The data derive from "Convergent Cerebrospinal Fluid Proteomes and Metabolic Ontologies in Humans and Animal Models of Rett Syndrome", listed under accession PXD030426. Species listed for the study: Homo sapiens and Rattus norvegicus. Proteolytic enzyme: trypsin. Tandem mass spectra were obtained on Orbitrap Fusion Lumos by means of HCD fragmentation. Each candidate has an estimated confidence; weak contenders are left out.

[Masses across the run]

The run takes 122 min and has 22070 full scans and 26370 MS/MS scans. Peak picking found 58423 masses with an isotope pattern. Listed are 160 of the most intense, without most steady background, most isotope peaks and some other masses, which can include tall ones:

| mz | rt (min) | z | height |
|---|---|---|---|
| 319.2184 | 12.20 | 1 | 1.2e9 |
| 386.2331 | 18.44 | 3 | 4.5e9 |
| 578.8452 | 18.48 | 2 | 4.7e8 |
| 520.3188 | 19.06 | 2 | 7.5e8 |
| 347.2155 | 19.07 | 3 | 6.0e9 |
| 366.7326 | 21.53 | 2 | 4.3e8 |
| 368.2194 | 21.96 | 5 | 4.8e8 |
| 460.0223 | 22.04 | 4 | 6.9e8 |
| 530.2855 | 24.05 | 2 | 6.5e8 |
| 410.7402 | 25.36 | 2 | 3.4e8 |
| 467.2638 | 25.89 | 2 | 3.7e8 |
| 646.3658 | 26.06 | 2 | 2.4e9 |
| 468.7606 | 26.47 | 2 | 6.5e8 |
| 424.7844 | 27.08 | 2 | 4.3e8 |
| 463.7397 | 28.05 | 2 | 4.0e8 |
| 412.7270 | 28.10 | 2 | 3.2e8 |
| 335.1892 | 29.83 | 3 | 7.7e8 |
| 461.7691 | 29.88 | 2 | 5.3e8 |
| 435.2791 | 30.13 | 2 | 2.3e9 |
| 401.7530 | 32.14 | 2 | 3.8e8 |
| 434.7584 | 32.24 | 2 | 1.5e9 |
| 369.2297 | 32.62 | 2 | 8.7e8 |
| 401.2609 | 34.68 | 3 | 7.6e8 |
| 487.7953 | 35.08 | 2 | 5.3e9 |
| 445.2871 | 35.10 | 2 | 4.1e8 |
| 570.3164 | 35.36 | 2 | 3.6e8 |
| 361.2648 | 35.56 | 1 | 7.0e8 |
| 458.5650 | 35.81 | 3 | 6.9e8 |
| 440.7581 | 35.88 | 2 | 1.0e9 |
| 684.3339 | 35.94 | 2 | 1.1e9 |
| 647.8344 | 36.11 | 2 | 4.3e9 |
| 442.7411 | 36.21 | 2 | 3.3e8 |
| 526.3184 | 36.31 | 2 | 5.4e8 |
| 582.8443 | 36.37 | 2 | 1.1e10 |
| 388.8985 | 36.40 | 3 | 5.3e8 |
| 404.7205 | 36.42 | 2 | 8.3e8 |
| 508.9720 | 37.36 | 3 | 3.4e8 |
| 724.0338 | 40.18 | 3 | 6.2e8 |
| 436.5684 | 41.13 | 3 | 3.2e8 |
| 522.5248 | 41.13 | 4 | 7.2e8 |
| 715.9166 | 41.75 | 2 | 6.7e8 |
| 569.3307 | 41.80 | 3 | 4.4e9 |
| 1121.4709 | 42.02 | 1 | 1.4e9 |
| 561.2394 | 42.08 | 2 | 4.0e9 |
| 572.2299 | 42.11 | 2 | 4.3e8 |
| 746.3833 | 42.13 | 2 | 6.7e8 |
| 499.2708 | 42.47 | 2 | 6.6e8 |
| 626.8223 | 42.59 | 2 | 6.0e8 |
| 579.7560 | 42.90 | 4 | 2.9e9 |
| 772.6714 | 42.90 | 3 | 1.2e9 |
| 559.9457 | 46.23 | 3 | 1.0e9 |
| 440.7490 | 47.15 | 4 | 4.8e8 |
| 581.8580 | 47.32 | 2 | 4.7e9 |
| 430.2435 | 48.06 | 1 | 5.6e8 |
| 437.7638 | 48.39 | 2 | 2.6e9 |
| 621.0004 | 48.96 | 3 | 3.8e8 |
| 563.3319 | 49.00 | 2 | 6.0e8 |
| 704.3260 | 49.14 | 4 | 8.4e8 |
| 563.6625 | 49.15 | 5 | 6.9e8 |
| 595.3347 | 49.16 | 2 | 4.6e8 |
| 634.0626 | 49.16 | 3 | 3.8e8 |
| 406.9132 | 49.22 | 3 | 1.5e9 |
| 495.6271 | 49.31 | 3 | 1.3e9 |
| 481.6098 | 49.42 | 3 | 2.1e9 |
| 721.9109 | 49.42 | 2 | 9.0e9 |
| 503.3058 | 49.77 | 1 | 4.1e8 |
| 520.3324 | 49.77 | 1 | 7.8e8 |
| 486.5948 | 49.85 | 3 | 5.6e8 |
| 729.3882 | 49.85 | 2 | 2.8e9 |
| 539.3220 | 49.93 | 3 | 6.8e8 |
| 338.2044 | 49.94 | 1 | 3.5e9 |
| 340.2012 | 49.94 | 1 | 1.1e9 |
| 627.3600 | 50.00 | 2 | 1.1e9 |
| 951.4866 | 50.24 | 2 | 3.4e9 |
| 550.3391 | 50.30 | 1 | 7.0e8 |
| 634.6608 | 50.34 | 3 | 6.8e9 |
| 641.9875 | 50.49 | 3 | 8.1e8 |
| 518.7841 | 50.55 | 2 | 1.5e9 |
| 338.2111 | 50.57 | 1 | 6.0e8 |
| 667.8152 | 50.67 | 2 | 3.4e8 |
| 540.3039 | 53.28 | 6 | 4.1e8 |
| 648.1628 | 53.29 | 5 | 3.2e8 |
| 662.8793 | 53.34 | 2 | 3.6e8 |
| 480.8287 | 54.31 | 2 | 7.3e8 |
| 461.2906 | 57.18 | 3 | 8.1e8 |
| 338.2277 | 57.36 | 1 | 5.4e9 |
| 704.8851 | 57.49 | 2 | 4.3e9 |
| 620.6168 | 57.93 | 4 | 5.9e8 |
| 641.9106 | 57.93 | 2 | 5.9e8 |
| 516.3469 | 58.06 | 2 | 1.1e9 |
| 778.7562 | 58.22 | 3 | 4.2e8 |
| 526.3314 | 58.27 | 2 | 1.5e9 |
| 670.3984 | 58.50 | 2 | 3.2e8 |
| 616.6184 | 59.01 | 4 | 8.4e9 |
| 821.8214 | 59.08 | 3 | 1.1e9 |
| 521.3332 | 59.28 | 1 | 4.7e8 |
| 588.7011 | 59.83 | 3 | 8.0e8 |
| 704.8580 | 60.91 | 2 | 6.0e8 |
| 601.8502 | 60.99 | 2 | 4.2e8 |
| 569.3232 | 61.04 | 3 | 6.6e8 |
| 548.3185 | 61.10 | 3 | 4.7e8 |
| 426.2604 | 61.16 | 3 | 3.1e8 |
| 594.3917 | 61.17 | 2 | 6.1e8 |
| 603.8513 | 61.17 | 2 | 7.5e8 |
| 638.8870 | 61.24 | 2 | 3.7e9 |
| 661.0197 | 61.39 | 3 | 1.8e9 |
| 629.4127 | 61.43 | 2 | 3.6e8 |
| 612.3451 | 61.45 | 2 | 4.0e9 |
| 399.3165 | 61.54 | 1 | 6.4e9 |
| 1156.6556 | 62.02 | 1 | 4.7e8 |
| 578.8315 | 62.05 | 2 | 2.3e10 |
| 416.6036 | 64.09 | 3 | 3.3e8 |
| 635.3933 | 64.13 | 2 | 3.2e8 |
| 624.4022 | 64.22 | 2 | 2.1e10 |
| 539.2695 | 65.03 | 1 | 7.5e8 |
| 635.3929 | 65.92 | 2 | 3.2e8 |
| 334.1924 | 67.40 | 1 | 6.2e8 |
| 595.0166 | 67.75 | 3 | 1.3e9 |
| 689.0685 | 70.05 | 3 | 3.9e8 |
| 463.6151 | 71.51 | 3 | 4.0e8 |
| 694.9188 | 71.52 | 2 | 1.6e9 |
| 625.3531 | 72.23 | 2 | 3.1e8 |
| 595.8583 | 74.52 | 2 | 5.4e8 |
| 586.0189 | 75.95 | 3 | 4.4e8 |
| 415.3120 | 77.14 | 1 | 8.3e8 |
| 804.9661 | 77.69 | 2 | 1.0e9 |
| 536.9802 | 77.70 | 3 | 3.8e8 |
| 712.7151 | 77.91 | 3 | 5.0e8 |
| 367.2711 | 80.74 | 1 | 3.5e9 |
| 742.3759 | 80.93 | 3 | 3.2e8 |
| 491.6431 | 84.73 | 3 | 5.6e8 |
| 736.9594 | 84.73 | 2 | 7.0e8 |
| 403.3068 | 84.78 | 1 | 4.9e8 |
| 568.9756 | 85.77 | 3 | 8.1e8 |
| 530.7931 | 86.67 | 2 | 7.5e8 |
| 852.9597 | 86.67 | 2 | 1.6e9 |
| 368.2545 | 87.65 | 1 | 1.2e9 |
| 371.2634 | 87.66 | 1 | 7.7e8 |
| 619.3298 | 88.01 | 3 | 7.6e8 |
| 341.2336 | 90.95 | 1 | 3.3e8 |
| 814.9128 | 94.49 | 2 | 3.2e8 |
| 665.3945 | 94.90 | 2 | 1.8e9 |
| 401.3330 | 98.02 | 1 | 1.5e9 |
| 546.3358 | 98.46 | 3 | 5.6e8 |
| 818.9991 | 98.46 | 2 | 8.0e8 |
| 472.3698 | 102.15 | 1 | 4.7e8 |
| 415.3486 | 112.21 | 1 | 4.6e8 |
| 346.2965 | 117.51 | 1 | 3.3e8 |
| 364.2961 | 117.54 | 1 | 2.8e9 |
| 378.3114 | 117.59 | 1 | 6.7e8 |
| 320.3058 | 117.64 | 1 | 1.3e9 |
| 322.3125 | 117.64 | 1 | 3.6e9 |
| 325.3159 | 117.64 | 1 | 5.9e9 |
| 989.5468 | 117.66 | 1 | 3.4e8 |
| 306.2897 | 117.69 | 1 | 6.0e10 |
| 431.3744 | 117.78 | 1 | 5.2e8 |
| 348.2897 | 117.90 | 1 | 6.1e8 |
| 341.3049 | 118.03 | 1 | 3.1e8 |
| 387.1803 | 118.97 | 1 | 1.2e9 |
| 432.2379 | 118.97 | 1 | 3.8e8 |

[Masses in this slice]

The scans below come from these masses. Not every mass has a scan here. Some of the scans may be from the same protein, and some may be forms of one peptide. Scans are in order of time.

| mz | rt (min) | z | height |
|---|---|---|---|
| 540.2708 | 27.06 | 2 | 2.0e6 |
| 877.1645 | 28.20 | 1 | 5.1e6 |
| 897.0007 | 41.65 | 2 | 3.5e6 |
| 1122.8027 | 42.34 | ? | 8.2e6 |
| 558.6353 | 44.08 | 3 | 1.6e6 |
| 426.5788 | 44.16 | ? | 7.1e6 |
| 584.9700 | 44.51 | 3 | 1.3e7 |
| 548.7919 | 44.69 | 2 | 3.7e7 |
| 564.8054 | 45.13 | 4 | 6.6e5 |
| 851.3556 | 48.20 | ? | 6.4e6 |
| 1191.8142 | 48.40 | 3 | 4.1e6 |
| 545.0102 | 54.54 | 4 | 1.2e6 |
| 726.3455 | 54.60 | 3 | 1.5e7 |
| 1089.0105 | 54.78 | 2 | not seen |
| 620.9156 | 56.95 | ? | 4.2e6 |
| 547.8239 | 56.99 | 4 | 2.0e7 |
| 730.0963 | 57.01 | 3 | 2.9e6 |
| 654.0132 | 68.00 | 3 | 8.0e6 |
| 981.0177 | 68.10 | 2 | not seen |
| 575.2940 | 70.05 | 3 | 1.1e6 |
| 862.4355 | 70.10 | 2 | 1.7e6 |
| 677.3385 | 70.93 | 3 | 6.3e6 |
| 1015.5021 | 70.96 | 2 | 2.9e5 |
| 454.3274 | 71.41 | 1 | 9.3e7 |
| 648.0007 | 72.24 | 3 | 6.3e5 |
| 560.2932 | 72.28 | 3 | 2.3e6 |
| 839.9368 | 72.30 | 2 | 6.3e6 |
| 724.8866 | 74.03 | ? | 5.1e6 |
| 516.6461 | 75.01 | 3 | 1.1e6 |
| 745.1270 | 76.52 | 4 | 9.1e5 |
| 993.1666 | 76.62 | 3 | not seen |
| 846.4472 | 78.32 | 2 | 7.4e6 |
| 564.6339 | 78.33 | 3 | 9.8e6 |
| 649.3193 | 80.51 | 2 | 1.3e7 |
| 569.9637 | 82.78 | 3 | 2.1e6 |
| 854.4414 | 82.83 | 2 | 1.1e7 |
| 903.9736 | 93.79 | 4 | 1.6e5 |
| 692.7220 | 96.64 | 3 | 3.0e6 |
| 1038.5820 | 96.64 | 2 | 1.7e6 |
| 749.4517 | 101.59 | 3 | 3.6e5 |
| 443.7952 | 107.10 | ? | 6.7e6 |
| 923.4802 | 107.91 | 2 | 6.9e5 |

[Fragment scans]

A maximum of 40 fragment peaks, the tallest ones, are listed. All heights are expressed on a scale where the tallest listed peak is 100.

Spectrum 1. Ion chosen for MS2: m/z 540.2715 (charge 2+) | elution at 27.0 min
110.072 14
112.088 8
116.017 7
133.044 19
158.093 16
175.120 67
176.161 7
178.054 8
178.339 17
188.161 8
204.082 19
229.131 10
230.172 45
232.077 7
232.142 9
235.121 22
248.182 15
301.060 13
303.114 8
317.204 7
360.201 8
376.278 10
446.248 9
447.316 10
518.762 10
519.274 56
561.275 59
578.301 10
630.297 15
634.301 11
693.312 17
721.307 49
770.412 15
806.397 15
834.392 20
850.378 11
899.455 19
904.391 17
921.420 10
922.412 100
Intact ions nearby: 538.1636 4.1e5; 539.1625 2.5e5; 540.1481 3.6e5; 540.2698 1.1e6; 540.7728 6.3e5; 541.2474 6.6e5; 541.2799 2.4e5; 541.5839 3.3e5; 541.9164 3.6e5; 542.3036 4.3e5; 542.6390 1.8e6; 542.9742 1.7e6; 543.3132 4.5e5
Labelled peaks: 175.120 y1 | 519.274 y4 | 634.301 y5 | 317.204 b1 | 446.248 b2 | 561.275 b3 | 721.307 b4 | 834.392 b5 | 158.093 y1-NH3 | 229.131 y2-NH3 | 693.312 a4 | 806.397 a5 | 112.088 imm. R-NH3 | 133.044 imm. C(cam) | 230.172 whole tag
Likeliest peptide: [TMT6plex]-SEDC[Carbamidomethyl]LAR
Match confidence: high, 99%

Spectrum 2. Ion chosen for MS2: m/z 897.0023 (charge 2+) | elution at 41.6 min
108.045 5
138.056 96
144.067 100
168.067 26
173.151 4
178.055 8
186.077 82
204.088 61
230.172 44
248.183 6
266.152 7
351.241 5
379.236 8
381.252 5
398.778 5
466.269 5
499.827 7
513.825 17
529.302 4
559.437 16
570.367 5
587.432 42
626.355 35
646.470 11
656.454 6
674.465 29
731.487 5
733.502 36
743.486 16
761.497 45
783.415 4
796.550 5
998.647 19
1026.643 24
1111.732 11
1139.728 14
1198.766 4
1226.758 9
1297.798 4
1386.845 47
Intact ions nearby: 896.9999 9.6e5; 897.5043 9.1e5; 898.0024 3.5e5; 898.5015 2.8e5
Labelled peaks: none
Likeliest peptide: none found

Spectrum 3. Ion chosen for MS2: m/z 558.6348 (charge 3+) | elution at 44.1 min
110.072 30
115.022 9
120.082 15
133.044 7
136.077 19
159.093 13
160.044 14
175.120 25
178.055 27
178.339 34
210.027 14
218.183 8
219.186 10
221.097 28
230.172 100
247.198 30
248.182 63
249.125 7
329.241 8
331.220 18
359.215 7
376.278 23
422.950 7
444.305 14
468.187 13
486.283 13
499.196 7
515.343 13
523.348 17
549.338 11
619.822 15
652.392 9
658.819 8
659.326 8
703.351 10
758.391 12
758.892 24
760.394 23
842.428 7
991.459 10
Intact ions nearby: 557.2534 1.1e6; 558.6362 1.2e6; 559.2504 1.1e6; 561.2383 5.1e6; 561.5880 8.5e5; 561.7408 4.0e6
Labelled peaks: 376.278 y1 | 523.348 y2 | 652.392 y3 | 486.283 y5(2+) | 359.215 b1 | 703.351 b4 | 842.428 b5-NH3 | 331.220 a1 | 120.082 imm. F | 136.077 imm. Y | 230.172 whole tag
Likeliest peptide: [TMT6plex]-EQTDRYEFK[TMT6plex]
Match confidence: high, 99%

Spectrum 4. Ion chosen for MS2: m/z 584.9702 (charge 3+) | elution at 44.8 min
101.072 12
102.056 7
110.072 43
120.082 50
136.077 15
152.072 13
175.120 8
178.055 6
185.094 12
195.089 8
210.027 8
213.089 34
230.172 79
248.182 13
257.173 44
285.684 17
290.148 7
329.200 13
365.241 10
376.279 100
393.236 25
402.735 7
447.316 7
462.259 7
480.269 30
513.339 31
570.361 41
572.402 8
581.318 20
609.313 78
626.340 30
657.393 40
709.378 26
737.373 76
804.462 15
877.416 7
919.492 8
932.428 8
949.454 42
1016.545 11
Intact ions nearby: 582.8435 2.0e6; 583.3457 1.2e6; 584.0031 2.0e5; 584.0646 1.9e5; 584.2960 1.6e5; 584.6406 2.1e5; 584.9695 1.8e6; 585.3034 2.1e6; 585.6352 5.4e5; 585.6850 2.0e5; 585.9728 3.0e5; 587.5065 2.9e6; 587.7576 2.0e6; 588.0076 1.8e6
Labelled peaks: 376.279 y1 | 513.339 y2 | 257.173 y2(2+) | 570.361 y3 | 285.684 y3(2+) | 657.393 y4 | 329.200 y4(2+) | 804.462 y5 | 402.735 y5(2+) | 919.492 y6 | 1016.545 y7 | 393.236 b1 | 480.269 b2 | 609.313 b3 | 737.373 b4 | 949.454 b6 | 462.259 b2-H2O | 932.428 b6-NH3 | 365.241 a1 | 581.318 a3 | 709.378 a4 | 185.094 int. PD-CO | 195.089 int. GH | 213.089 int. PD | 101.072 imm. Q | 102.056 imm. E | 110.072 imm. H | 120.082 imm. F | 136.077 imm. Y | 230.172 whole tag
Likeliest peptide: [TMT6plex]-YSEQPDFSGHK[TMT6plex]
Match confidence: high, 99%

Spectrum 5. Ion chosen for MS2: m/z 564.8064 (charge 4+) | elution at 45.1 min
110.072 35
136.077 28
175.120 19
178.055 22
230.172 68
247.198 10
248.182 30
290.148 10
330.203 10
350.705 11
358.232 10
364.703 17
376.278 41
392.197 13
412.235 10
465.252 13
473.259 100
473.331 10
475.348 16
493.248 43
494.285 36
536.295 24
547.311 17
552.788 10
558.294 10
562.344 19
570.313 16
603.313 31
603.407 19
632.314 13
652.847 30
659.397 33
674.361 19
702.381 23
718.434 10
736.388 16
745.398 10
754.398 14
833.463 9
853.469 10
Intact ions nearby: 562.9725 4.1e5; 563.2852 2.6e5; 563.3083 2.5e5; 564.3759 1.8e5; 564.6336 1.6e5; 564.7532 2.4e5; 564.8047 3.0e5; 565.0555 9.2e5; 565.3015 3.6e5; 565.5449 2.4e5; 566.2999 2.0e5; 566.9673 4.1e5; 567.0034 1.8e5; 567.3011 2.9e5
Labelled peaks: none
Likeliest peptide: no peptide assigned

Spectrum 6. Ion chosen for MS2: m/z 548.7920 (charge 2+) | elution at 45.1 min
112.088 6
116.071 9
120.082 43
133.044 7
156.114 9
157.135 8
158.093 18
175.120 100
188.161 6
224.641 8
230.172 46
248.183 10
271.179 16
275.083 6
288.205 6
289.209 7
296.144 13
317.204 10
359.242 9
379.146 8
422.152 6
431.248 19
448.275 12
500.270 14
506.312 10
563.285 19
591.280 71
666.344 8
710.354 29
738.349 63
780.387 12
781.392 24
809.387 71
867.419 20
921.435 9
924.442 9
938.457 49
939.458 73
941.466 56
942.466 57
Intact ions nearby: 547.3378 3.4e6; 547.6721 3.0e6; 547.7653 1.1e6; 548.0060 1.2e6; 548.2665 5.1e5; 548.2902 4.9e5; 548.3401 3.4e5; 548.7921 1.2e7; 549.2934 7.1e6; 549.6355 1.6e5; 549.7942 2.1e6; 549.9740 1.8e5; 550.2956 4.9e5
Labelled peaks: 175.120 y1 | 288.205 y2 | 359.242 y3 | 506.312 y4 | 666.344 y5 | 780.387 y6 | 317.204 b1 | 431.248 b2 | 591.280 b3 | 738.349 b4 | 809.387 b5 | 158.093 y1-NH3 | 271.179 y2-NH3 | 289.209 a1 | 563.285 a3 | 710.354 a4 | 781.392 a5 | 275.083 int. NC[Carbamidomethyl] | 379.146 int. C[Carbamidomethyl]FA | 422.152 int. NC[Carbamidomethyl]F | 112.088 imm. R-NH3 | 120.082 imm. F | 133.044 imm. C(cam) | 230.172 whole tag
Likeliest peptide: [TMT6plex]-SNC[Carbamidomethyl]FAIR
Match confidence: high, 99%

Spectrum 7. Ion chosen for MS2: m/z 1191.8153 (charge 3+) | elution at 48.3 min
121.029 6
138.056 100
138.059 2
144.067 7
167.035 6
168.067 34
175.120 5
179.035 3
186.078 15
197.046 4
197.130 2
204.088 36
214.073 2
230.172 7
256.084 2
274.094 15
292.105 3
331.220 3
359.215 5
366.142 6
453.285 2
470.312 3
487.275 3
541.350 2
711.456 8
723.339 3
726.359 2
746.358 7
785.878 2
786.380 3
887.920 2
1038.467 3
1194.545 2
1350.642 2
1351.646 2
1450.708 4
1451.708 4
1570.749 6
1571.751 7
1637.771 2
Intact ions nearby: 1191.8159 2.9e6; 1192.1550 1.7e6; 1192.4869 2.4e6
Labelled peaks: none
Likeliest peptide: no peptide assigned

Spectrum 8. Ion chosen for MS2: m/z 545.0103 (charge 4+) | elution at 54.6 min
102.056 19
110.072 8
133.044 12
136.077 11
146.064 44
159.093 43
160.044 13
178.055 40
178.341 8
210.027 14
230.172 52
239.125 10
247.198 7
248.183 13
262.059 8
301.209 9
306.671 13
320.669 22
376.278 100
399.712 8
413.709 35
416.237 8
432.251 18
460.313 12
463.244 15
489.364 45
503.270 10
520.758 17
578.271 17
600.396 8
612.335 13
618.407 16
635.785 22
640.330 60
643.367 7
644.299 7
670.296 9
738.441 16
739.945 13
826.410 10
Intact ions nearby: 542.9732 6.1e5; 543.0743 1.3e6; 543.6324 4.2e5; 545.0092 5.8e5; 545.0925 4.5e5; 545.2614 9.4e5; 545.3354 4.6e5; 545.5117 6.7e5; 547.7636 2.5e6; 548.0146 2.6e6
Labelled peaks: 376.278 y1 | 489.364 y2 | 618.407 y3 | 416.237 b2 | 503.270 b3 | 640.330 b4 | 320.669 b4(2+) | 826.410 b5 | 413.709 b5(2+) | 463.244 b6(2+) | 520.758 b7(2+) | 578.271 b8(2+) | 635.785 b9(2+) | 600.396 y3-H2O | 612.335 a4 | 102.056 imm. E | 110.072 imm. H | 133.044 imm. C(cam) | 159.093 imm. W | 230.172 whole tag
Likeliest peptide: [TMT6plex]-GESHWVDDDC[Carbamidomethyl]EEIK[TMT6plex]
Match confidence: high, 99%

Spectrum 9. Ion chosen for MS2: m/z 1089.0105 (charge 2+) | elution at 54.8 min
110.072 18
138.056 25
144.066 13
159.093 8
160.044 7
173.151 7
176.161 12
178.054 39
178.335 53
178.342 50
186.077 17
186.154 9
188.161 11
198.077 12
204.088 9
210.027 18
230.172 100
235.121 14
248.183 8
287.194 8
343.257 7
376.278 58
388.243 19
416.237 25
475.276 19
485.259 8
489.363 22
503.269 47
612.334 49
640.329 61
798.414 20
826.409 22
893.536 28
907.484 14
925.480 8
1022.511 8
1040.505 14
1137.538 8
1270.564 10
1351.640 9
Same neutral mass as scan 8, at another charge and at about the same time. Shared peaks include scan 8's b2, b3, b4, b5, y1 and y2.
Labelled peaks: 376.278 y1 | 489.363 y2 | 907.484 y5 | 1022.511 y6 | 1137.538 y7 | 1351.640 y9 | 287.194 b1 | 416.237 b2 | 503.269 b3 | 640.329 b4 | 826.409 b5 | 925.480 b6 | 1040.505 b7 | 1270.564 b9 | 485.259 b3-H2O | 388.243 a2 | 475.276 a3 | 612.334 a4 | 798.414 a5 | 110.072 imm. H | 159.093 imm. W | 230.172 whole tag
Likeliest peptide: [TMT6plex]-GESHWVDDDC[Carbamidomethyl]EEIK[TMT6plex]
Match confidence: high, 99%

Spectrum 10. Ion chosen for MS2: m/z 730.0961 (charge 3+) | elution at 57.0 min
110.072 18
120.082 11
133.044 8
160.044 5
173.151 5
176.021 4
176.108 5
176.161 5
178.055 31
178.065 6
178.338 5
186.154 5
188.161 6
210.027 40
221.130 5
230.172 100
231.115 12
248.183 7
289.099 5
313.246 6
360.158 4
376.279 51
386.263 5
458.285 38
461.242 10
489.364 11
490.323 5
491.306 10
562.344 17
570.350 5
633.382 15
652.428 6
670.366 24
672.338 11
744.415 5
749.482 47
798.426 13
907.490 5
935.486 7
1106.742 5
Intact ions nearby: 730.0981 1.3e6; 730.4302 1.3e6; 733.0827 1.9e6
Labelled peaks: 376.279 y1 | 489.364 y2 | 652.428 y3 | 749.482 y4 | 1106.742 y5 | 458.285 b1 | 670.366 b3 | 798.426 b4 | 935.486 b5 | 907.490 a5 | 110.072 imm. H | 120.082 imm. F | 230.172 whole tag
Likeliest peptide: [TMT6plex]-K[Succinyl]PDQHFK[TMT6plex]PYLK[TMT6plex]
Match confidence: fairly high, 90%

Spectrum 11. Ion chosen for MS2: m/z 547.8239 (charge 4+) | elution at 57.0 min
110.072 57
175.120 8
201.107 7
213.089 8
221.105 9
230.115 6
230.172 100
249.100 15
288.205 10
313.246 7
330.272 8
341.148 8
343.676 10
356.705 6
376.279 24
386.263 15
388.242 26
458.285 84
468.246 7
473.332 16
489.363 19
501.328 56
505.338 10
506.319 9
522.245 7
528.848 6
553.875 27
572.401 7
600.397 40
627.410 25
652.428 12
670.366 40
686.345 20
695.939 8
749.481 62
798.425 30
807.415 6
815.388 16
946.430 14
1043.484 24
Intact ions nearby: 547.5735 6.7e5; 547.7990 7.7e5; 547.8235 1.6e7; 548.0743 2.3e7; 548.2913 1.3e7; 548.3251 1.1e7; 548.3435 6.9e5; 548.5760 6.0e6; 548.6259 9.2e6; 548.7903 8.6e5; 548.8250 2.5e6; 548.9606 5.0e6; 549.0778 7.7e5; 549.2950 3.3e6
The same neutral mass as scan 10, in a different charge state and at about the same time. Shared peaks include scan 10's b1, b3, b4, y1, y2, y3 and y4.
Labelled peaks: 376.279 y1 | 489.363 y2 | 652.428 y3 | 749.481 y4 | 553.875 y5(2+) | 627.410 y6(2+) | 695.939 y7(2+) | 458.285 b1 | 670.366 b3 | 798.425 b4 | 468.246 b5(2+) | 213.089 int. PD | 341.148 int. PDQ | 505.338 int. FK[TMT6plex] | 110.072 imm. H | 230.172 whole tag
Likeliest peptide: [TMT6plex]-K[Succinyl]PDQHFK[TMT6plex]PYLK[TMT6plex]
Match confidence: fairly high, 90%

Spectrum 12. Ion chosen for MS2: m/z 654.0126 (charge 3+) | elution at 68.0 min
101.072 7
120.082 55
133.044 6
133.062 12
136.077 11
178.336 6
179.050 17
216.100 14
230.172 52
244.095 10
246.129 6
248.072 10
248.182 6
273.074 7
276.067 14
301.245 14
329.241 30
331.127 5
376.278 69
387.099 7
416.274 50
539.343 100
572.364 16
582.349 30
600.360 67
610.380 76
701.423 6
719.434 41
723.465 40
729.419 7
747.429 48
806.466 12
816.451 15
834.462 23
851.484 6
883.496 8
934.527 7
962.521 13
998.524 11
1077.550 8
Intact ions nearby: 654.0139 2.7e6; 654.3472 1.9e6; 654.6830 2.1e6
Labelled peaks: 376.278 y1 | 539.343 y2 | 610.380 y3 | 723.465 y4 | 883.496 y5 | 998.524 y6 | 329.241 b1 | 416.274 b2 | 600.360 b4 | 747.429 b5 | 834.462 b6 | 962.521 b7 | 1077.550 b8 | 582.349 b4-H2O | 729.419 b5-H2O | 816.451 b6-H2O | 301.245 a1 | 572.364 a4 | 719.434 a5 | 806.466 a6 | 934.527 a7 | 216.100 int. SQ | 244.095 int. QN[Deamidated] | 248.072 int. N[Deamidated]C[Carbamidomethyl]-CO | 276.067 int. N[Deamidated]C[Carbamidomethyl] | 331.127 int. SQN[Deamidated] | 101.072 imm. Q | 120.082 imm. F | 133.044 imm. C(cam) | 136.077 imm. Y | 230.172 whole tag
Likeliest peptide: [TMT6plex]-VSPSFSQN[Deamidated]C[Carbamidomethyl]LAYK[TMT6plex]
Match confidence: high, 99%

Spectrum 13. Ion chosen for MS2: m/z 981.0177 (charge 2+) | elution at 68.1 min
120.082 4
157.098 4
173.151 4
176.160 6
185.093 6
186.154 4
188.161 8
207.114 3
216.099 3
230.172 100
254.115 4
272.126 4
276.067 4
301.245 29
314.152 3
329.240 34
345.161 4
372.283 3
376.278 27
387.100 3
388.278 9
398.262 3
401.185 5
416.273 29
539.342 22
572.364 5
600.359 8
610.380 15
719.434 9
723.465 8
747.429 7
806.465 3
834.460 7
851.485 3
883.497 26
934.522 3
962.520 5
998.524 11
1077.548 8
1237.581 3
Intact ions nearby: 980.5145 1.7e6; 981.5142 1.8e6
Labelled peaks: 376.278 y1 | 539.342 y2 | 610.380 y3 | 723.465 y4 | 883.497 y5 | 998.524 y6 | 329.240 b1 | 416.273 b2 | 600.359 b4 | 747.429 b5 | 834.460 b6 | 962.520 b7 | 1077.548 b8 | 1237.581 b9 | 398.262 b2-H2O | 301.245 a1 | 388.278 a2 | 572.364 a4 | 719.434 a5 | 806.465 a6 | 934.522 a7 | 157.098 int. SP-CO | 185.093 int. SP | 216.099 int. SQ | 254.115 int. SPS-H2O | 272.126 int. SPS | 276.067 int. N[Deamidated]C[Carbamidomethyl] | 345.161 int. C[Carbamidomethyl]LA | 120.082 imm. F | 230.172 whole tag
Likeliest peptide: [TMT6plex]-VSPSFSQN[Deamidated]C[Carbamidomethyl]LAYK[TMT6plex] with an M+1 precursor
Match confidence: fairly high, 90%

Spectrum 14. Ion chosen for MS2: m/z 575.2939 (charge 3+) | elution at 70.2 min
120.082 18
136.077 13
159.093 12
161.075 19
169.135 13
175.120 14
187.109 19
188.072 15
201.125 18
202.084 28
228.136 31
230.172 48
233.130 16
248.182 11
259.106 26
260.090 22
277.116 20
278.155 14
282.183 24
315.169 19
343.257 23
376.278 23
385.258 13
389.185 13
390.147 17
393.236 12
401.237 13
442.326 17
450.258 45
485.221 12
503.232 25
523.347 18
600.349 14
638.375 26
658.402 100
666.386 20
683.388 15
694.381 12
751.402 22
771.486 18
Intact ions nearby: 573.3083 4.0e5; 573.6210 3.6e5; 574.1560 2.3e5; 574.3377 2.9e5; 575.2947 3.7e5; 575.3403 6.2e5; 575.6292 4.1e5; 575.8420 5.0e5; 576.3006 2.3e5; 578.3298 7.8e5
Labelled peaks: 175.120 y1 | 385.258 y3 | 600.349 y5 | 393.236 b1 | 450.258 b2 | 694.381 b4 | 751.402 b5 | 683.388 y6-CH4SO | 666.386 a4 | 120.082 imm. F | 136.077 imm. Y | 230.172 whole tag
Likeliest peptide: [TMT6plex]-YGPFGPEM[Oxidation]TNPLR
Match confidence: high, 99%

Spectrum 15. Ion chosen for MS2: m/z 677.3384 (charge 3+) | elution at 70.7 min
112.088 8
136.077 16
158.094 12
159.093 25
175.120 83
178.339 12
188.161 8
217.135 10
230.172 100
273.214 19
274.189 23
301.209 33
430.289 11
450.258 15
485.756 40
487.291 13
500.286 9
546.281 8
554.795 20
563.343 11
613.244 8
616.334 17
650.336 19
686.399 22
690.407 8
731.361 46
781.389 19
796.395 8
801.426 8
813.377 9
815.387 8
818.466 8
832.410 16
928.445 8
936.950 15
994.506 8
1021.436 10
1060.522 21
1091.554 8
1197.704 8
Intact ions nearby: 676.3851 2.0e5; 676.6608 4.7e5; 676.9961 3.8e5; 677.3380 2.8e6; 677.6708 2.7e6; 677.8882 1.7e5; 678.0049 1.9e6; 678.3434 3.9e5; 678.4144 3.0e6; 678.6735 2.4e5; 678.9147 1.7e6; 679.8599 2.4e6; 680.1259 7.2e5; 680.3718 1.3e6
Labelled peaks: 175.120 y1 | 613.244 y4 | 485.756 y5(2+) | 650.336 y8(2+) | 301.209 b1 | 487.291 b2 | 616.334 b3 | 731.361 b4 | 832.410 b5 | 1060.522 b7 | 158.094 y1-NH3 | 273.214 a1 | 796.395 int. DK[TMT6plex]YC[Carbamidomethyl] | 112.088 imm. R-NH3 | 136.077 imm. Y | 159.093 imm. W | 230.172 whole tag
Likeliest peptide: [TMT6plex]-AWEDTLDK[TMT6plex]YC[Carbamidomethyl]DR
Match confidence: high, 99%

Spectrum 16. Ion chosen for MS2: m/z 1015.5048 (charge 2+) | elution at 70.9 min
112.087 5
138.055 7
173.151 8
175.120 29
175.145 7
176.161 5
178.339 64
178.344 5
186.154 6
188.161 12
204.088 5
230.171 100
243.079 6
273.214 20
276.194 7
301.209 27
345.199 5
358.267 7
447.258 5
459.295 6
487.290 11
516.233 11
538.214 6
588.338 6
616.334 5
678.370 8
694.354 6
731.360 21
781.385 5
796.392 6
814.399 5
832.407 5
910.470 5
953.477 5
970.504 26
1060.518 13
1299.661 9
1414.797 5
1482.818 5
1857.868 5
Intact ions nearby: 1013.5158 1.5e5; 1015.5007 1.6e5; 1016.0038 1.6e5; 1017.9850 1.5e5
Same neutral mass as scan 15, in a different charge state and at about the same time. Shared peaks include that scan's b1, b2, b3, b4, b5, b7 and y1.
Labelled peaks: 175.120 y1 | 970.504 y5 | 1299.661 y8 | 301.209 b1 | 487.290 b2 | 616.334 b3 | 731.360 b4 | 832.407 b5 | 1060.518 b7 | 953.477 y5-NH3 | 814.399 b5-H2O | 273.214 a1 | 459.295 a2 | 588.338 a3 | 796.392 int. DK[TMT6plex]YC[Carbamidomethyl] | 112.087 imm. R-NH3 | 230.171 whole tag
Likeliest peptide: [TMT6plex]-AWEDTLDK[TMT6plex]YC[Carbamidomethyl]DR
Match confidence: high, 99%

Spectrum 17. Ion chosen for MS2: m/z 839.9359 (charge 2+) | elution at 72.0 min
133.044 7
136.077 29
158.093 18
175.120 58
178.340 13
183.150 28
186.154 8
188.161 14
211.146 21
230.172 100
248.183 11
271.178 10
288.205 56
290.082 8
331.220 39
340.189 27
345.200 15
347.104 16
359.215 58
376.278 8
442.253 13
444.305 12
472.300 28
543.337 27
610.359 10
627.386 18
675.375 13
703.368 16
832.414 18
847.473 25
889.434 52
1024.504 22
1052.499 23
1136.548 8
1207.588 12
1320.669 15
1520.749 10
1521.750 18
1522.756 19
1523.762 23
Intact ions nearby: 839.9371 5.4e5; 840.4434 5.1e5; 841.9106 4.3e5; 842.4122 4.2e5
Labelled peaks: 175.120 y1 | 288.205 y2 | 627.386 y5 | 847.473 y7 | 1136.548 y9 | 1207.588 y10 | 1320.669 y11 | 359.215 b1 | 472.300 b2 | 543.337 b3 | 703.368 b4 | 832.414 b5 | 889.434 b6 | 1052.499 b7 | 158.093 y1-NH3 | 271.178 y2-NH3 | 610.359 y5-NH3 | 331.220 a1 | 444.305 a2 | 675.375 a4 | 1024.504 a7 | 183.150 int. PI-CO | 211.146 int. PI | 290.082 int. C[Carbamidomethyl]E | 340.189 int. PIE | 347.104 int. C[Carbamidomethyl]EG | 133.044 imm. C(cam) | 136.077 imm. Y | 230.172 whole tag
Likeliest peptide: [TMT6plex]-ELAC[Carbamidomethyl]EGYPIELR
Match confidence: high, 99%

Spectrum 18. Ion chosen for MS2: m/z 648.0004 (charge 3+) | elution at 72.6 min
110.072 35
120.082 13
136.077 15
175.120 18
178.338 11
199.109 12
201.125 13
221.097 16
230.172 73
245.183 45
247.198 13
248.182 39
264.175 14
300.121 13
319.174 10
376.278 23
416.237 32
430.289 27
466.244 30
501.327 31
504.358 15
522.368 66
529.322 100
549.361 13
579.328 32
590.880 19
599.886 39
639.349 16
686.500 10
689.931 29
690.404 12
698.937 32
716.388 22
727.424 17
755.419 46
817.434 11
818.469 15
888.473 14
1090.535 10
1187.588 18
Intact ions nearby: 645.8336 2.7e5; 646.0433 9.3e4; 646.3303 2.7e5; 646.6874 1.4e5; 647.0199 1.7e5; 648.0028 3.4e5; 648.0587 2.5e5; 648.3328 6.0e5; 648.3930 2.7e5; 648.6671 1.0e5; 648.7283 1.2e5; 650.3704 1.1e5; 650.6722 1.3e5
Labelled peaks: 175.120 y1 | 319.174 y3 | 466.244 y4 | 579.328 y5 | 716.388 y6 | 817.434 y7 | 888.473 y8 | 1090.535 y10 | 1187.588 y11 | 416.237 b2 | 529.322 b3 | 755.419 b5 | 501.327 a3 | 727.424 a5 | 300.121 int. PSD | 110.072 imm. H | 120.082 imm. F | 230.172 whole tag
Likeliest peptide: [TMT6plex]-EGLPEPSDATHLFSGR
Match confidence: high, 99%

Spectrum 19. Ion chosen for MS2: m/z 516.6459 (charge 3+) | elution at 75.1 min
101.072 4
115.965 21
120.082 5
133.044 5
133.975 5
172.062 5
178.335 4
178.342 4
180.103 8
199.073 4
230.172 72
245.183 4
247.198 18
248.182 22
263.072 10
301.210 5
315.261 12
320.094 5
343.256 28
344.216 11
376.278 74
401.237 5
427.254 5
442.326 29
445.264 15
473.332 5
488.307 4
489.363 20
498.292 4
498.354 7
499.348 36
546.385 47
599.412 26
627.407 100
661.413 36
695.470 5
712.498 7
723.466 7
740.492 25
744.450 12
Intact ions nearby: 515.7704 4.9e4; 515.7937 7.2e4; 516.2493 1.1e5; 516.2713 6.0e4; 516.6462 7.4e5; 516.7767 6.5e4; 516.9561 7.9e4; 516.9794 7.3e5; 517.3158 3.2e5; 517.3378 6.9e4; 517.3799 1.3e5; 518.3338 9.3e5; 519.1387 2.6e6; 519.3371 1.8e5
Labelled peaks: 376.278 y1 | 489.363 y2 | 245.183 y2(2+) | 546.385 y3 | 661.413 y4 | 343.256 b1 | 442.326 b2 | 499.348 b3 | 627.407 b4 | 740.492 b5 | 744.450 y5-CH4SO | 723.466 b5-NH3 | 315.261 a1 | 599.412 a4 | 712.498 a5 | 263.072 int. M[Oxidation]D | 320.094 int. M[Oxidation]DG | 101.072 imm. Q | 230.172 whole tag
Likeliest peptide: [TMT6plex]-IVGQLM[Oxidation]DGLK[TMT6plex]
Match confidence: high, 99%

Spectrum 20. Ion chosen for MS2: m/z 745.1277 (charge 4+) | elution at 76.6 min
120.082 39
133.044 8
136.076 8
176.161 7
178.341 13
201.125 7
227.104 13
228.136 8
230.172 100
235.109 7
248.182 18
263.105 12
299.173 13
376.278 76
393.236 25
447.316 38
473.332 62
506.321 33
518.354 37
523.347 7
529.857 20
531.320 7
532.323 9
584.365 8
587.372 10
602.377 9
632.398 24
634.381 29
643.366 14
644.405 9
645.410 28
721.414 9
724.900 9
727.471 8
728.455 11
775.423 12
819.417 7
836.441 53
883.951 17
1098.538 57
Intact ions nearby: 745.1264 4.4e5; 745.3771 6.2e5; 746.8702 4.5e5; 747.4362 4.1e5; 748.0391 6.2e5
Labelled peaks: 376.278 y1 | 473.332 y2 | 602.377 y3 | 529.857 y5(2+) | 587.372 y6(2+) | 724.900 y8(2+) | 775.423 y9(2+) | 883.951 y11(2+) | 393.236 b1 | 506.321 b2 | 634.381 b3 | 721.414 b4 | 836.441 b5 | 1098.538 b7 | 584.365 y3-H2O | 819.417 b5-NH3 | 227.104 int. EP | 235.109 int. DF-CO | 263.105 int. DF | 120.082 imm. F | 133.044 imm. C(cam) | 136.076 imm. Y | 230.172 whole tag
Likeliest peptide: [TMT6plex]-YLQSDFDLGC[Carbamidomethyl]TC[Carbamidomethyl]DDK[TMT6plex]VEPK[TMT6plex]
Match confidence: high, 99%

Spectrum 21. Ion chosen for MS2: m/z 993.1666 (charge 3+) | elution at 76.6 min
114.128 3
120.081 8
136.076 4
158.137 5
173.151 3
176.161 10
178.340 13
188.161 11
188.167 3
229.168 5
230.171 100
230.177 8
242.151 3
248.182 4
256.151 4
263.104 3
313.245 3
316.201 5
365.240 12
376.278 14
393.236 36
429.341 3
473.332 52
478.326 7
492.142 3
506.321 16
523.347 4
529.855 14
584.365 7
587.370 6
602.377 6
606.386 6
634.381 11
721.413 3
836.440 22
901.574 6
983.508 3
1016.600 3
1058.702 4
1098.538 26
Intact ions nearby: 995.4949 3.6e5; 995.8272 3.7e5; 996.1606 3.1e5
The same neutral mass as scan 20, at another charge and at about the same time. The peaks in common include scan 20's b4, b5, b7, y1, y2, y3, y5(2+) and y6(2+).
Labelled peaks: 376.278 y1 | 473.332 y2 | 602.377 y3 | 1058.702 y5 | 529.855 y5(2+) | 587.370 y6(2+) | 393.236 b1 | 506.321 b2 | 634.381 b3 | 721.413 b4 | 836.440 b5 | 983.508 b6 | 1098.538 b7 | 584.365 y3-H2O | 365.240 a1 | 478.326 a2 | 606.386 a3 | 242.151 int. LQ | 263.104 int. DF | 492.142 int. TC[Carbamidomethyl]DD | 120.081 imm. F | 136.076 imm. Y | 230.171 whole tag
Likeliest peptide: [TMT6plex]-YLQSDFDLGC[Carbamidomethyl]TC[Carbamidomethyl]DDK[TMT6plex]VEPK[TMT6plex]
Match confidence: high, 99%

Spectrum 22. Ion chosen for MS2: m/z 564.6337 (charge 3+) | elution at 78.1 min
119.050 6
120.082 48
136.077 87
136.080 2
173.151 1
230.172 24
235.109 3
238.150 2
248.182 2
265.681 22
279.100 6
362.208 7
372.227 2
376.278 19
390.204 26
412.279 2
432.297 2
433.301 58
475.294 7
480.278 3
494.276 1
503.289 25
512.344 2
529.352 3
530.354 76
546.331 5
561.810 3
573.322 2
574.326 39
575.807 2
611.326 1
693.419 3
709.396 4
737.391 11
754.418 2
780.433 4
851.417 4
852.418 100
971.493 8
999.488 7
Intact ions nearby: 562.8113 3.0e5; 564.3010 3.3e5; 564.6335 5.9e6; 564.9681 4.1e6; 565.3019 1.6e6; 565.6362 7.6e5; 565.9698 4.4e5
Labelled peaks: 376.278 y1 | 433.301 y2 | 530.354 y3 | 265.681 y3(2+) | 693.419 y4 | 390.204 b1 | 503.289 b2 | 574.326 b3 | 737.391 b4 | 852.418 b5 | 999.488 b6 | 512.344 y3-H2O | 362.208 a1 | 475.294 a2 | 546.331 a3 | 709.396 a4 | 971.493 a6 | 235.109 int. AY | 279.100 int. YD | 120.082 imm. F | 136.077 imm. Y | 230.172 whole tag
Likeliest peptide: [TMT6plex]-C[Carbamidomethyl]LAYDFYPGK[TMT6plex]
Match confidence: high, 99%

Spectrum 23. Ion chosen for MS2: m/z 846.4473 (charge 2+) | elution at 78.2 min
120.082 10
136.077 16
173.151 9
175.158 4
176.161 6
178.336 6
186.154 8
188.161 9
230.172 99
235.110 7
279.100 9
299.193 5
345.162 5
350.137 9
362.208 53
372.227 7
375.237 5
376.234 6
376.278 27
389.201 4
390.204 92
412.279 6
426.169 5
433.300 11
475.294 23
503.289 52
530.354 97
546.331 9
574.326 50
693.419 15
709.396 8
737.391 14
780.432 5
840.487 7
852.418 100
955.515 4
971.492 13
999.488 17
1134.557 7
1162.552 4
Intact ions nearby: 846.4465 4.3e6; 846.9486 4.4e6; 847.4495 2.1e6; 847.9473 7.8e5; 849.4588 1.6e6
Same neutral mass as scan 22, at another charge and at about the same time. The peaks in common include scan 22's b3, b4, b5, b6, y1, y2, y3 and y4.
Labelled peaks: 376.278 y1 | 433.300 y2 | 530.354 y3 | 693.419 y4 | 840.487 y5 | 955.515 y6 | 390.204 b1 | 503.289 b2 | 574.326 b3 | 737.391 b4 | 852.418 b5 | 999.488 b6 | 1162.552 b7 | 362.208 a1 | 475.294 a2 | 546.331 a3 | 709.396 a4 | 971.492 a6 | 1134.557 a7 | 235.110 int. AY | 279.100 int. YD | 350.137 int. AYD | 426.169 int. YDF | 120.082 imm. F | 136.077 imm. Y | 230.172 whole tag
Likeliest peptide: [TMT6plex]-C[Carbamidomethyl]LAYDFYPGK[TMT6plex]
Match confidence: high, 99%

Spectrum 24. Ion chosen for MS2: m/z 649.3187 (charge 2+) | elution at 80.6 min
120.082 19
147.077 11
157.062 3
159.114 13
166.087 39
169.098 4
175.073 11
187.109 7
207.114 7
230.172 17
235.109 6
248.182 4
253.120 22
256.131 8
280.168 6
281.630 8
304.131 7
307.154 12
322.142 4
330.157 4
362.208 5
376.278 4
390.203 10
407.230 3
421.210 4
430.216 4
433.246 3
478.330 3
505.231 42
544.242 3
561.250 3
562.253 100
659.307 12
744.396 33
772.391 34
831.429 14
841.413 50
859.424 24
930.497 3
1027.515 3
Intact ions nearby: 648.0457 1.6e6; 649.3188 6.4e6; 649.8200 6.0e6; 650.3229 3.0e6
Labelled peaks: 166.087 y1 | 253.120 y2 | 390.203 b1 | 505.231 b2 | 562.253 b3 | 659.307 b4 | 772.391 b5 | 859.424 b6 | 235.109 y2-H2O | 322.142 y3-H2O | 421.210 y4-H2O | 544.242 b3-H2O | 841.413 b6-H2O | 1027.515 b8-H2O | 362.208 a1 | 744.396 a5 | 831.429 a6 | 147.077 int. SS-CO | 157.062 int. SS-H2O | 159.114 int. SV-CO | 169.098 int. SV-H2O | 175.073 int. SS | 187.109 int. SV | 120.082 imm. F | 230.172 whole tag
Likeliest peptide: [TMT6plex]-C[Carbamidomethyl]DGPLSVSSF
Match confidence: high, 99%

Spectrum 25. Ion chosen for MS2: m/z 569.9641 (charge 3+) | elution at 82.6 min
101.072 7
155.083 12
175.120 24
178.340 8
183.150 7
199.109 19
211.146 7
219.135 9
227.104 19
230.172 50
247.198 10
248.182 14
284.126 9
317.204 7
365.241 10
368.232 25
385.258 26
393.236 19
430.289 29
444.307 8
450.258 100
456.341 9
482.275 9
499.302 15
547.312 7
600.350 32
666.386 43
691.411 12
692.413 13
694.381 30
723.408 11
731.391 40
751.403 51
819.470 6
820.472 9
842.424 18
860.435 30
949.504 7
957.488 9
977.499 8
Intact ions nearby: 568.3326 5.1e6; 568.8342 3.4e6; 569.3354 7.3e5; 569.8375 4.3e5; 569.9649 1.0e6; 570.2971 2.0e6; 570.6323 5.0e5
Compared with scan 14, the neutral mass is about 15.99 Da lighter. The peaks in common include scan 14's b1, b2, b4, b5, y1, y3 and y5.
Labelled peaks: 175.120 y1 | 385.258 y3 | 499.302 y4 | 600.350 y5 | 731.391 y6 | 860.435 y7 | 957.488 y8 | 393.236 b1 | 450.258 b2 | 547.312 b3 | 694.381 b4 | 751.403 b5 | 977.499 b7 | 368.232 y3-NH3 | 482.275 y4-NH3 | 842.424 y7-H2O | 365.241 a1 | 666.386 a4 | 723.408 a5 | 949.504 a7 | 155.083 int. GP | 183.150 int. PL-CO | 199.109 int. PE-CO | 211.146 int. PL | 227.104 int. PE | 284.126 int. GPE | 230.172 whole tag
Likeliest peptide: [TMT6plex]-YGPFGPEMTNPLR
Match confidence: high, 99%

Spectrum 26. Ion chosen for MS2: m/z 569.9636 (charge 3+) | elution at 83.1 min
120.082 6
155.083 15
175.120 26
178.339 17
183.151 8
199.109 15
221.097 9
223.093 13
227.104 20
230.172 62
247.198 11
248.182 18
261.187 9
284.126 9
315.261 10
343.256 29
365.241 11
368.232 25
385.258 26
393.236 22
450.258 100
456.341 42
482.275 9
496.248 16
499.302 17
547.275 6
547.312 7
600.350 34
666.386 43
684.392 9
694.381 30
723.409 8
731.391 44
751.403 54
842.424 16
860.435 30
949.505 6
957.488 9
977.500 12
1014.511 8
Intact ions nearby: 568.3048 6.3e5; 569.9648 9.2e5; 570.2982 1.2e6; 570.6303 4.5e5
The same precursor as scan 25 and at about the same time. Recurring here: scan 25's b7, y1, y3, y4, y5, y6, y7 and y8.
Labelled peaks: 175.120 y1 | 385.258 y3 | 499.302 y4 | 600.350 y5 | 731.391 y6 | 860.435 y7 | 957.488 y8 | 1014.511 y9 | 393.236 b1 | 450.258 b2 | 547.312 b3 | 694.381 b4 | 751.403 b5 | 977.500 b7 | 368.232 y3-NH3 | 482.275 y4-NH3 | 842.424 y7-H2O | 365.241 a1 | 666.386 a4 | 723.409 a5 | 949.505 a7 | 155.083 int. GP | 199.109 int. PE-CO | 227.104 int. PE | 284.126 int. GPE | 120.082 imm. F | 230.172 whole tag
Likeliest peptide: [TMT6plex]-YGPFGPEMTNPLR
Match confidence: high, 99%

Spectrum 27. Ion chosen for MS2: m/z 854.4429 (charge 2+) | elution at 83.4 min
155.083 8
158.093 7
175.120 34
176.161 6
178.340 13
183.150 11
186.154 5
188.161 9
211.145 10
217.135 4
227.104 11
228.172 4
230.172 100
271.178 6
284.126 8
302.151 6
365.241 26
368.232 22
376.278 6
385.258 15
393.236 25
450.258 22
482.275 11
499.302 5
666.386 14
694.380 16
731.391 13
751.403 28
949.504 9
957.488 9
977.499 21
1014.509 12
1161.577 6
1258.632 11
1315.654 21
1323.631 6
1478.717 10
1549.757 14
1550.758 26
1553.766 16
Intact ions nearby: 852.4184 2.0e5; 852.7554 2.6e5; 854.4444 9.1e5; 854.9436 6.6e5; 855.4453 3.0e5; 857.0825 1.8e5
Same neutral mass as scan 25, in a different charge state. Recurring here: scan 25's b4, b5, b7, y1, y3, y4, y6 and y8.
Labelled peaks: 175.120 y1 | 385.258 y3 | 499.302 y4 | 731.391 y6 | 957.488 y8 | 1014.509 y9 | 1161.577 y10 | 1258.632 y11 | 1315.654 y12 | 393.236 b1 | 450.258 b2 | 694.380 b4 | 751.403 b5 | 977.499 b7 | 1323.631 b10 | 158.093 y1-NH3 | 271.178 y2-NH3 | 368.232 y3-NH3 | 482.275 y4-NH3 | 365.241 a1 | 666.386 a4 | 949.504 a7 | 155.083 int. GP | 183.150 int. PL-CO | 211.145 int. PL | 227.104 int. PE | 284.126 int. GPE | 302.151 int. GPF | 230.172 whole tag
Likeliest peptide: [TMT6plex]-YGPFGPEMTNPLR
Match confidence: high, 99%

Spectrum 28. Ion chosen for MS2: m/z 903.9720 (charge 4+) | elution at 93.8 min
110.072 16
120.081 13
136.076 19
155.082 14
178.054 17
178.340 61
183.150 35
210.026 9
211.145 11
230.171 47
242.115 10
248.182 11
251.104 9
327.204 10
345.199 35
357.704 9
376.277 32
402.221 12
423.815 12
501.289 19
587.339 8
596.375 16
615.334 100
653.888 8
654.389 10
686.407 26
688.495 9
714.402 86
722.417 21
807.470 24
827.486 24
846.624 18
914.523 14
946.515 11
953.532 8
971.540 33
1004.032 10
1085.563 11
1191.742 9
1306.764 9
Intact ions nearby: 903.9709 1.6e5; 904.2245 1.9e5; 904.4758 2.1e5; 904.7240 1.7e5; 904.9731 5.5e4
Labelled peaks: 376.277 y1 | 846.624 y3 | 423.815 y3(2+) | 1191.742 y6 | 596.375 y6(2+) | 1306.764 y7 | 653.888 y7(2+) | 722.417 y8(2+) | 807.470 y10(2+) | 946.515 y12(2+) | 1004.032 y13(2+) | 1085.563 y14(2+) | 345.199 b1 | 402.221 b2 | 501.289 b3 | 615.334 b4 | 714.402 b5 | 827.486 b6 | 914.523 b7 | 971.540 b8 | 953.532 b8-H2O | 587.339 a4 | 686.407 a5 | 155.082 int. GP | 183.150 int. PI-CO | 211.145 int. PI | 242.115 int. SGP | 327.204 int. NVI | 110.072 imm. H | 120.081 imm. F | 136.076 imm. Y | 230.171 whole tag | 654.389 y7(2+) 13C
Likeliest peptide: [TMT6plex]-N[Deamidated]GVNVISGPIFDYDYDGLHDTEDK[TMT6plex]IK[TMT6plex]
Match confidence: high, 99%

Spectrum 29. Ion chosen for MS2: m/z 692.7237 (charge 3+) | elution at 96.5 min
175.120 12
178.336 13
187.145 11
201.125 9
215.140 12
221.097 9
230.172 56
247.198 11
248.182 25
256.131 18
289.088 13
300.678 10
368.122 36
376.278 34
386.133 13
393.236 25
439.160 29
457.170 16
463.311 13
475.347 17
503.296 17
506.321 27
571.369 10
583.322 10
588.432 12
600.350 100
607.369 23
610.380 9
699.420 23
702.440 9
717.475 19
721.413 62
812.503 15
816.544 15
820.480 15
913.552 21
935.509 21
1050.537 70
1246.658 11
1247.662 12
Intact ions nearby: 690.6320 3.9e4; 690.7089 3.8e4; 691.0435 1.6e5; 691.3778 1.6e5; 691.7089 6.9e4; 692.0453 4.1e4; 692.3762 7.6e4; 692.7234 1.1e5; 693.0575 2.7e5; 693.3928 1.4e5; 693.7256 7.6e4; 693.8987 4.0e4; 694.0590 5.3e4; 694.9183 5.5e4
Labelled peaks: 175.120 y1 | 503.296 y5 | 600.350 y6 | 300.678 y6(2+) | 699.420 y7 | 812.503 y8 | 913.552 y9 | 393.236 b1 | 506.321 b2 | 607.369 b3 | 721.413 b4 | 820.480 b5 | 935.509 b6 | 1050.537 b7 | 583.322 y6-NH3 | 1246.658 b9-H2O | 187.145 int. LT-CO | 215.140 int. LT | 256.131 int. PGT | 230.172 whole tag | 1247.662 b9-H2O 13C
Likeliest peptide: [TMT6plex]-YLTNVDDITLVPGTLGR
Match confidence: high, 99%

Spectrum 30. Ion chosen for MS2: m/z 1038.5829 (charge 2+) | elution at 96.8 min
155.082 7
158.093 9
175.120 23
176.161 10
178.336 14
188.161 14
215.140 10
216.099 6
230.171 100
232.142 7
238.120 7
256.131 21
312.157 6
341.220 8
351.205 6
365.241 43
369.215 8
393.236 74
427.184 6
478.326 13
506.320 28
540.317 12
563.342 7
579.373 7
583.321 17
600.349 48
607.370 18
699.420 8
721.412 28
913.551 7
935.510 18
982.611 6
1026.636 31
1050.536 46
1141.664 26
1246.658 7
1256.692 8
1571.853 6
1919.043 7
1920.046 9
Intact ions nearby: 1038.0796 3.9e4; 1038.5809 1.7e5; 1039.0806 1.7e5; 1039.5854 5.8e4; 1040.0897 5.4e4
The same neutral mass as scan 29, in a different charge state and at about the same time. Shared peaks include scan 29's b3, b4, b6, b7, y1, y6, y7 and y9.
Labelled peaks: 175.120 y1 | 232.142 y2 | 600.349 y6 | 699.420 y7 | 913.551 y9 | 1026.636 y10 | 1141.664 y11 | 1256.692 y12 | 393.236 b1 | 506.320 b2 | 607.370 b3 | 721.412 b4 | 935.510 b6 | 1050.536 b7 | 158.093 y1-NH3 | 583.321 y6-NH3 | 1246.658 b9-H2O | 365.241 a1 | 478.326 a2 | 579.373 a3 | 155.082 int. PG | 215.140 int. LT | 216.099 int. TN | 238.120 int. PGT-H2O | 256.131 int. PGT | 369.215 int. PGTL | 230.171 whole tag
Likeliest peptide: [TMT6plex]-YLTNVDDITLVPGTLGR
Match confidence: high, 99%

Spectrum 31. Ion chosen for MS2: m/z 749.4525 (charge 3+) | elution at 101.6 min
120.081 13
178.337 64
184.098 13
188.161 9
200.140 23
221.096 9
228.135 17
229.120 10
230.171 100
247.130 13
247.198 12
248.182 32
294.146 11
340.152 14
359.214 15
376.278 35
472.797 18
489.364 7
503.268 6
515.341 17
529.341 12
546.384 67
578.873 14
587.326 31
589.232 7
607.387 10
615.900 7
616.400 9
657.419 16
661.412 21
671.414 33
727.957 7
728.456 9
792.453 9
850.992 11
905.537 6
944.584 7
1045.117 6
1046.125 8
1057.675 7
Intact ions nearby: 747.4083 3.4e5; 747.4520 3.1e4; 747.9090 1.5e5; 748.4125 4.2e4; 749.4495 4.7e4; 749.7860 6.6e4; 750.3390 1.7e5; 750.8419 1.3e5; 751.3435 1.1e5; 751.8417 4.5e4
Compared with scan 19, the neutral mass is about 698.42 Da heavier. The peaks in common include that scan's y1, y2, y3 and y4.
Labelled peaks: 376.278 y1 | 489.364 y2 | 546.384 y3 | 661.412 y4 | 792.453 y5 | 905.537 y6 | 359.214 b1 | 587.326 b3 | 944.584 b4 | 472.797 b4(2+) | 1057.675 b5 | 529.341 b5(2+) | 578.873 b6(2+) | 607.387 b7(2+) | 671.414 b8(2+) | 727.957 b9(2+) | 850.992 b11(2+) | 229.120 int. ID | 230.171 whole tag | 728.456 b9(2+) 13C
Likeliest peptide: [TMT6plex]-EIDK[TMT6plex]IVGQLMDGLK[TMT6plex]
Match confidence: high, 99%

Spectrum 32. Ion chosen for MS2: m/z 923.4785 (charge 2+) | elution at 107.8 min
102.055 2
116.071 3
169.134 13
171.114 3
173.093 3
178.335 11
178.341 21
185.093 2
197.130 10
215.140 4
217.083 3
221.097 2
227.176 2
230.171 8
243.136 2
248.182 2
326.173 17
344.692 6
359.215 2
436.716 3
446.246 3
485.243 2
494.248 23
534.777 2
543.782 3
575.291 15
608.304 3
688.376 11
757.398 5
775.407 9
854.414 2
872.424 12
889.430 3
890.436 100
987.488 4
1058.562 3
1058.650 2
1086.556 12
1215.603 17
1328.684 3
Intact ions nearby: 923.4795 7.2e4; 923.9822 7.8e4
Labelled peaks: 359.215 b1 | 446.246 b2 | 575.291 b3 | 688.376 b4 | 775.407 b5 | 890.436 b6 | 987.488 b7 | 1086.556 b8 | 1215.603 b9 | 1328.684 b10 | 217.083 y2-H2O | 757.398 b5-H2O | 872.424 b6-H2O | 1058.562 a8 | 169.134 int. PV-CO | 171.114 int. VA | 197.130 int. PV | 215.140 int. EL-CO | 227.176 int. LL | 243.136 int. EL | 326.173 int. PVE | 102.055 imm. E | 230.171 whole tag
Likeliest peptide: [TMT6plex]-ESELSDPVELLVAES
Match confidence: high, 99%

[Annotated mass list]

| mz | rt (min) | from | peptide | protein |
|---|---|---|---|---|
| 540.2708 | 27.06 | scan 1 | [TMT6plex]-SEDC[Carbamidomethyl]LAR | ENPP2 |
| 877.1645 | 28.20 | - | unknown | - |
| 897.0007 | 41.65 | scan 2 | unknown | - |
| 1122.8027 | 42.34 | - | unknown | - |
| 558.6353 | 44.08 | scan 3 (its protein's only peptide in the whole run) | [TMT6plex]-EQTDRYEFK[TMT6plex] | PCDH7 (rests on one peptide) |
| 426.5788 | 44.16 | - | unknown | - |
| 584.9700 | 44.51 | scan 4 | [TMT6plex]-YSEQPDFSGHK[TMT6plex] | ENPP2 |
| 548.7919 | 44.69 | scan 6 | [TMT6plex]-SNC[Carbamidomethyl]FAIR | ITM2B |
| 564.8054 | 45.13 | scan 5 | unknown | - |
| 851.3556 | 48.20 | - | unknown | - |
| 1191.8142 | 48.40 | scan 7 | unknown | - |
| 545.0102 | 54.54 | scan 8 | [TMT6plex]-GESHWVDDDC[Carbamidomethyl]EEIK[TMT6plex] | ENPP2 |
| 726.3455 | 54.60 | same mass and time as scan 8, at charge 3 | [TMT6plex]-GESHWVDDDC[Carbamidomethyl]EEIK[TMT6plex] | ENPP2 |
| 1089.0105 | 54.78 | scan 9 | [TMT6plex]-GESHWVDDDC[Carbamidomethyl]EEIK[TMT6plex] | ENPP2 |
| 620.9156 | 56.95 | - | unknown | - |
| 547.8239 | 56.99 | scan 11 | [TMT6plex]-K[Succinyl]PDQHFK[TMT6plex]PYLK[TMT6plex] | ENPP2 |
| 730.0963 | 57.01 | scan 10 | [TMT6plex]-K[Succinyl]PDQHFK[TMT6plex]PYLK[TMT6plex] | ENPP2 |
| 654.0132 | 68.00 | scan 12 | [TMT6plex]-VSPSFSQN[Deamidated]C[Carbamidomethyl]LAYK[TMT6plex] | ENPP2 |
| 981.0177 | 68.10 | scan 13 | [TMT6plex]-VSPSFSQN[Deamidated]C[Carbamidomethyl]LAYK[TMT6plex] with an M+1 precursor | ENPP2 |
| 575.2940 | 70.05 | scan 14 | [TMT6plex]-YGPFGPEM[Oxidation]TNPLR | ENPP2 |
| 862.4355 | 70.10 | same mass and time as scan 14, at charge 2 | [TMT6plex]-YGPFGPEM[Oxidation]TNPLR | ENPP2 |
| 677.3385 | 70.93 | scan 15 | [TMT6plex]-AWEDTLDK[TMT6plex]YC[Carbamidomethyl]DR | ECM1 |
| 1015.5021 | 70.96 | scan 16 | [TMT6plex]-AWEDTLDK[TMT6plex]YC[Carbamidomethyl]DR | ECM1 |
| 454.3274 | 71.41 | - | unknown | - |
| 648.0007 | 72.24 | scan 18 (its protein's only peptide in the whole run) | [TMT6plex]-EGLPEPSDATHLFSGR | ADAM11 (rests on one peptide) |
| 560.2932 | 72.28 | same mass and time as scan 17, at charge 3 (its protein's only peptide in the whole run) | [TMT6plex]-ELAC[Carbamidomethyl]EGYPIELR | ADGRL1 (rests on one peptide) |
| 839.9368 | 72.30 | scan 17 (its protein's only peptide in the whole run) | [TMT6plex]-ELAC[Carbamidomethyl]EGYPIELR | ADGRL1 (rests on one peptide) |
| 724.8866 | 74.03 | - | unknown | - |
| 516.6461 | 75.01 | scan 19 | [TMT6plex]-IVGQLM[Oxidation]DGLK[TMT6plex] | ENPP2 |
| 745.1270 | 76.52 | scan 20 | [TMT6plex]-YLQSDFDLGC[Carbamidomethyl]TC[Carbamidomethyl]DDK[TMT6plex]VEPK[TMT6plex] | ENPP2 |
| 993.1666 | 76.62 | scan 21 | [TMT6plex]-YLQSDFDLGC[Carbamidomethyl]TC[Carbamidomethyl]DDK[TMT6plex]VEPK[TMT6plex] | ENPP2 |
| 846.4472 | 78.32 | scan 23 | [TMT6plex]-C[Carbamidomethyl]LAYDFYPGK[TMT6plex] | AZGP1 |
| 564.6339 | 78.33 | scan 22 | [TMT6plex]-C[Carbamidomethyl]LAYDFYPGK[TMT6plex] | AZGP1 |
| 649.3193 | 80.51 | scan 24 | [TMT6plex]-C[Carbamidomethyl]DGPLSVSSF | ENPP2 |
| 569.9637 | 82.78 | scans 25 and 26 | [TMT6plex]-YGPFGPEMTNPLR | ENPP2 |
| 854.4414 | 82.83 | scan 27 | [TMT6plex]-YGPFGPEMTNPLR | ENPP2 |
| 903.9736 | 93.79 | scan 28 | [TMT6plex]-N[Deamidated]GVNVISGPIFDYDYDGLHDTEDK[TMT6plex]IK[TMT6plex] | ENPP2 |
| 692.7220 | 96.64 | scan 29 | [TMT6plex]-YLTNVDDITLVPGTLGR | ENPP2 |
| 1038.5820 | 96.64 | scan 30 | [TMT6plex]-YLTNVDDITLVPGTLGR | ENPP2 |
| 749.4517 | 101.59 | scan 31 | [TMT6plex]-EIDK[TMT6plex]IVGQLMDGLK[TMT6plex] | ENPP2 |
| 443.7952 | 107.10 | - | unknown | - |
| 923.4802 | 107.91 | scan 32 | [TMT6plex]-ESELSDPVELLVAES | A1BG |

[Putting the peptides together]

- Scans 1, 4, 8, 9, 10, 11, 12, 13, 14, 19, 20, 21, 24, 25, 26, 27, 28, 29, 30 and 31: 12 peptides of Autotaxin (ENPP2, Q13822, Homo sapiens). These scans cover residues 121-127, 140-153, 307-344, 376-392, 416-426, 558-576, 659-671, 729-754 and 785-794 of its 863 residues.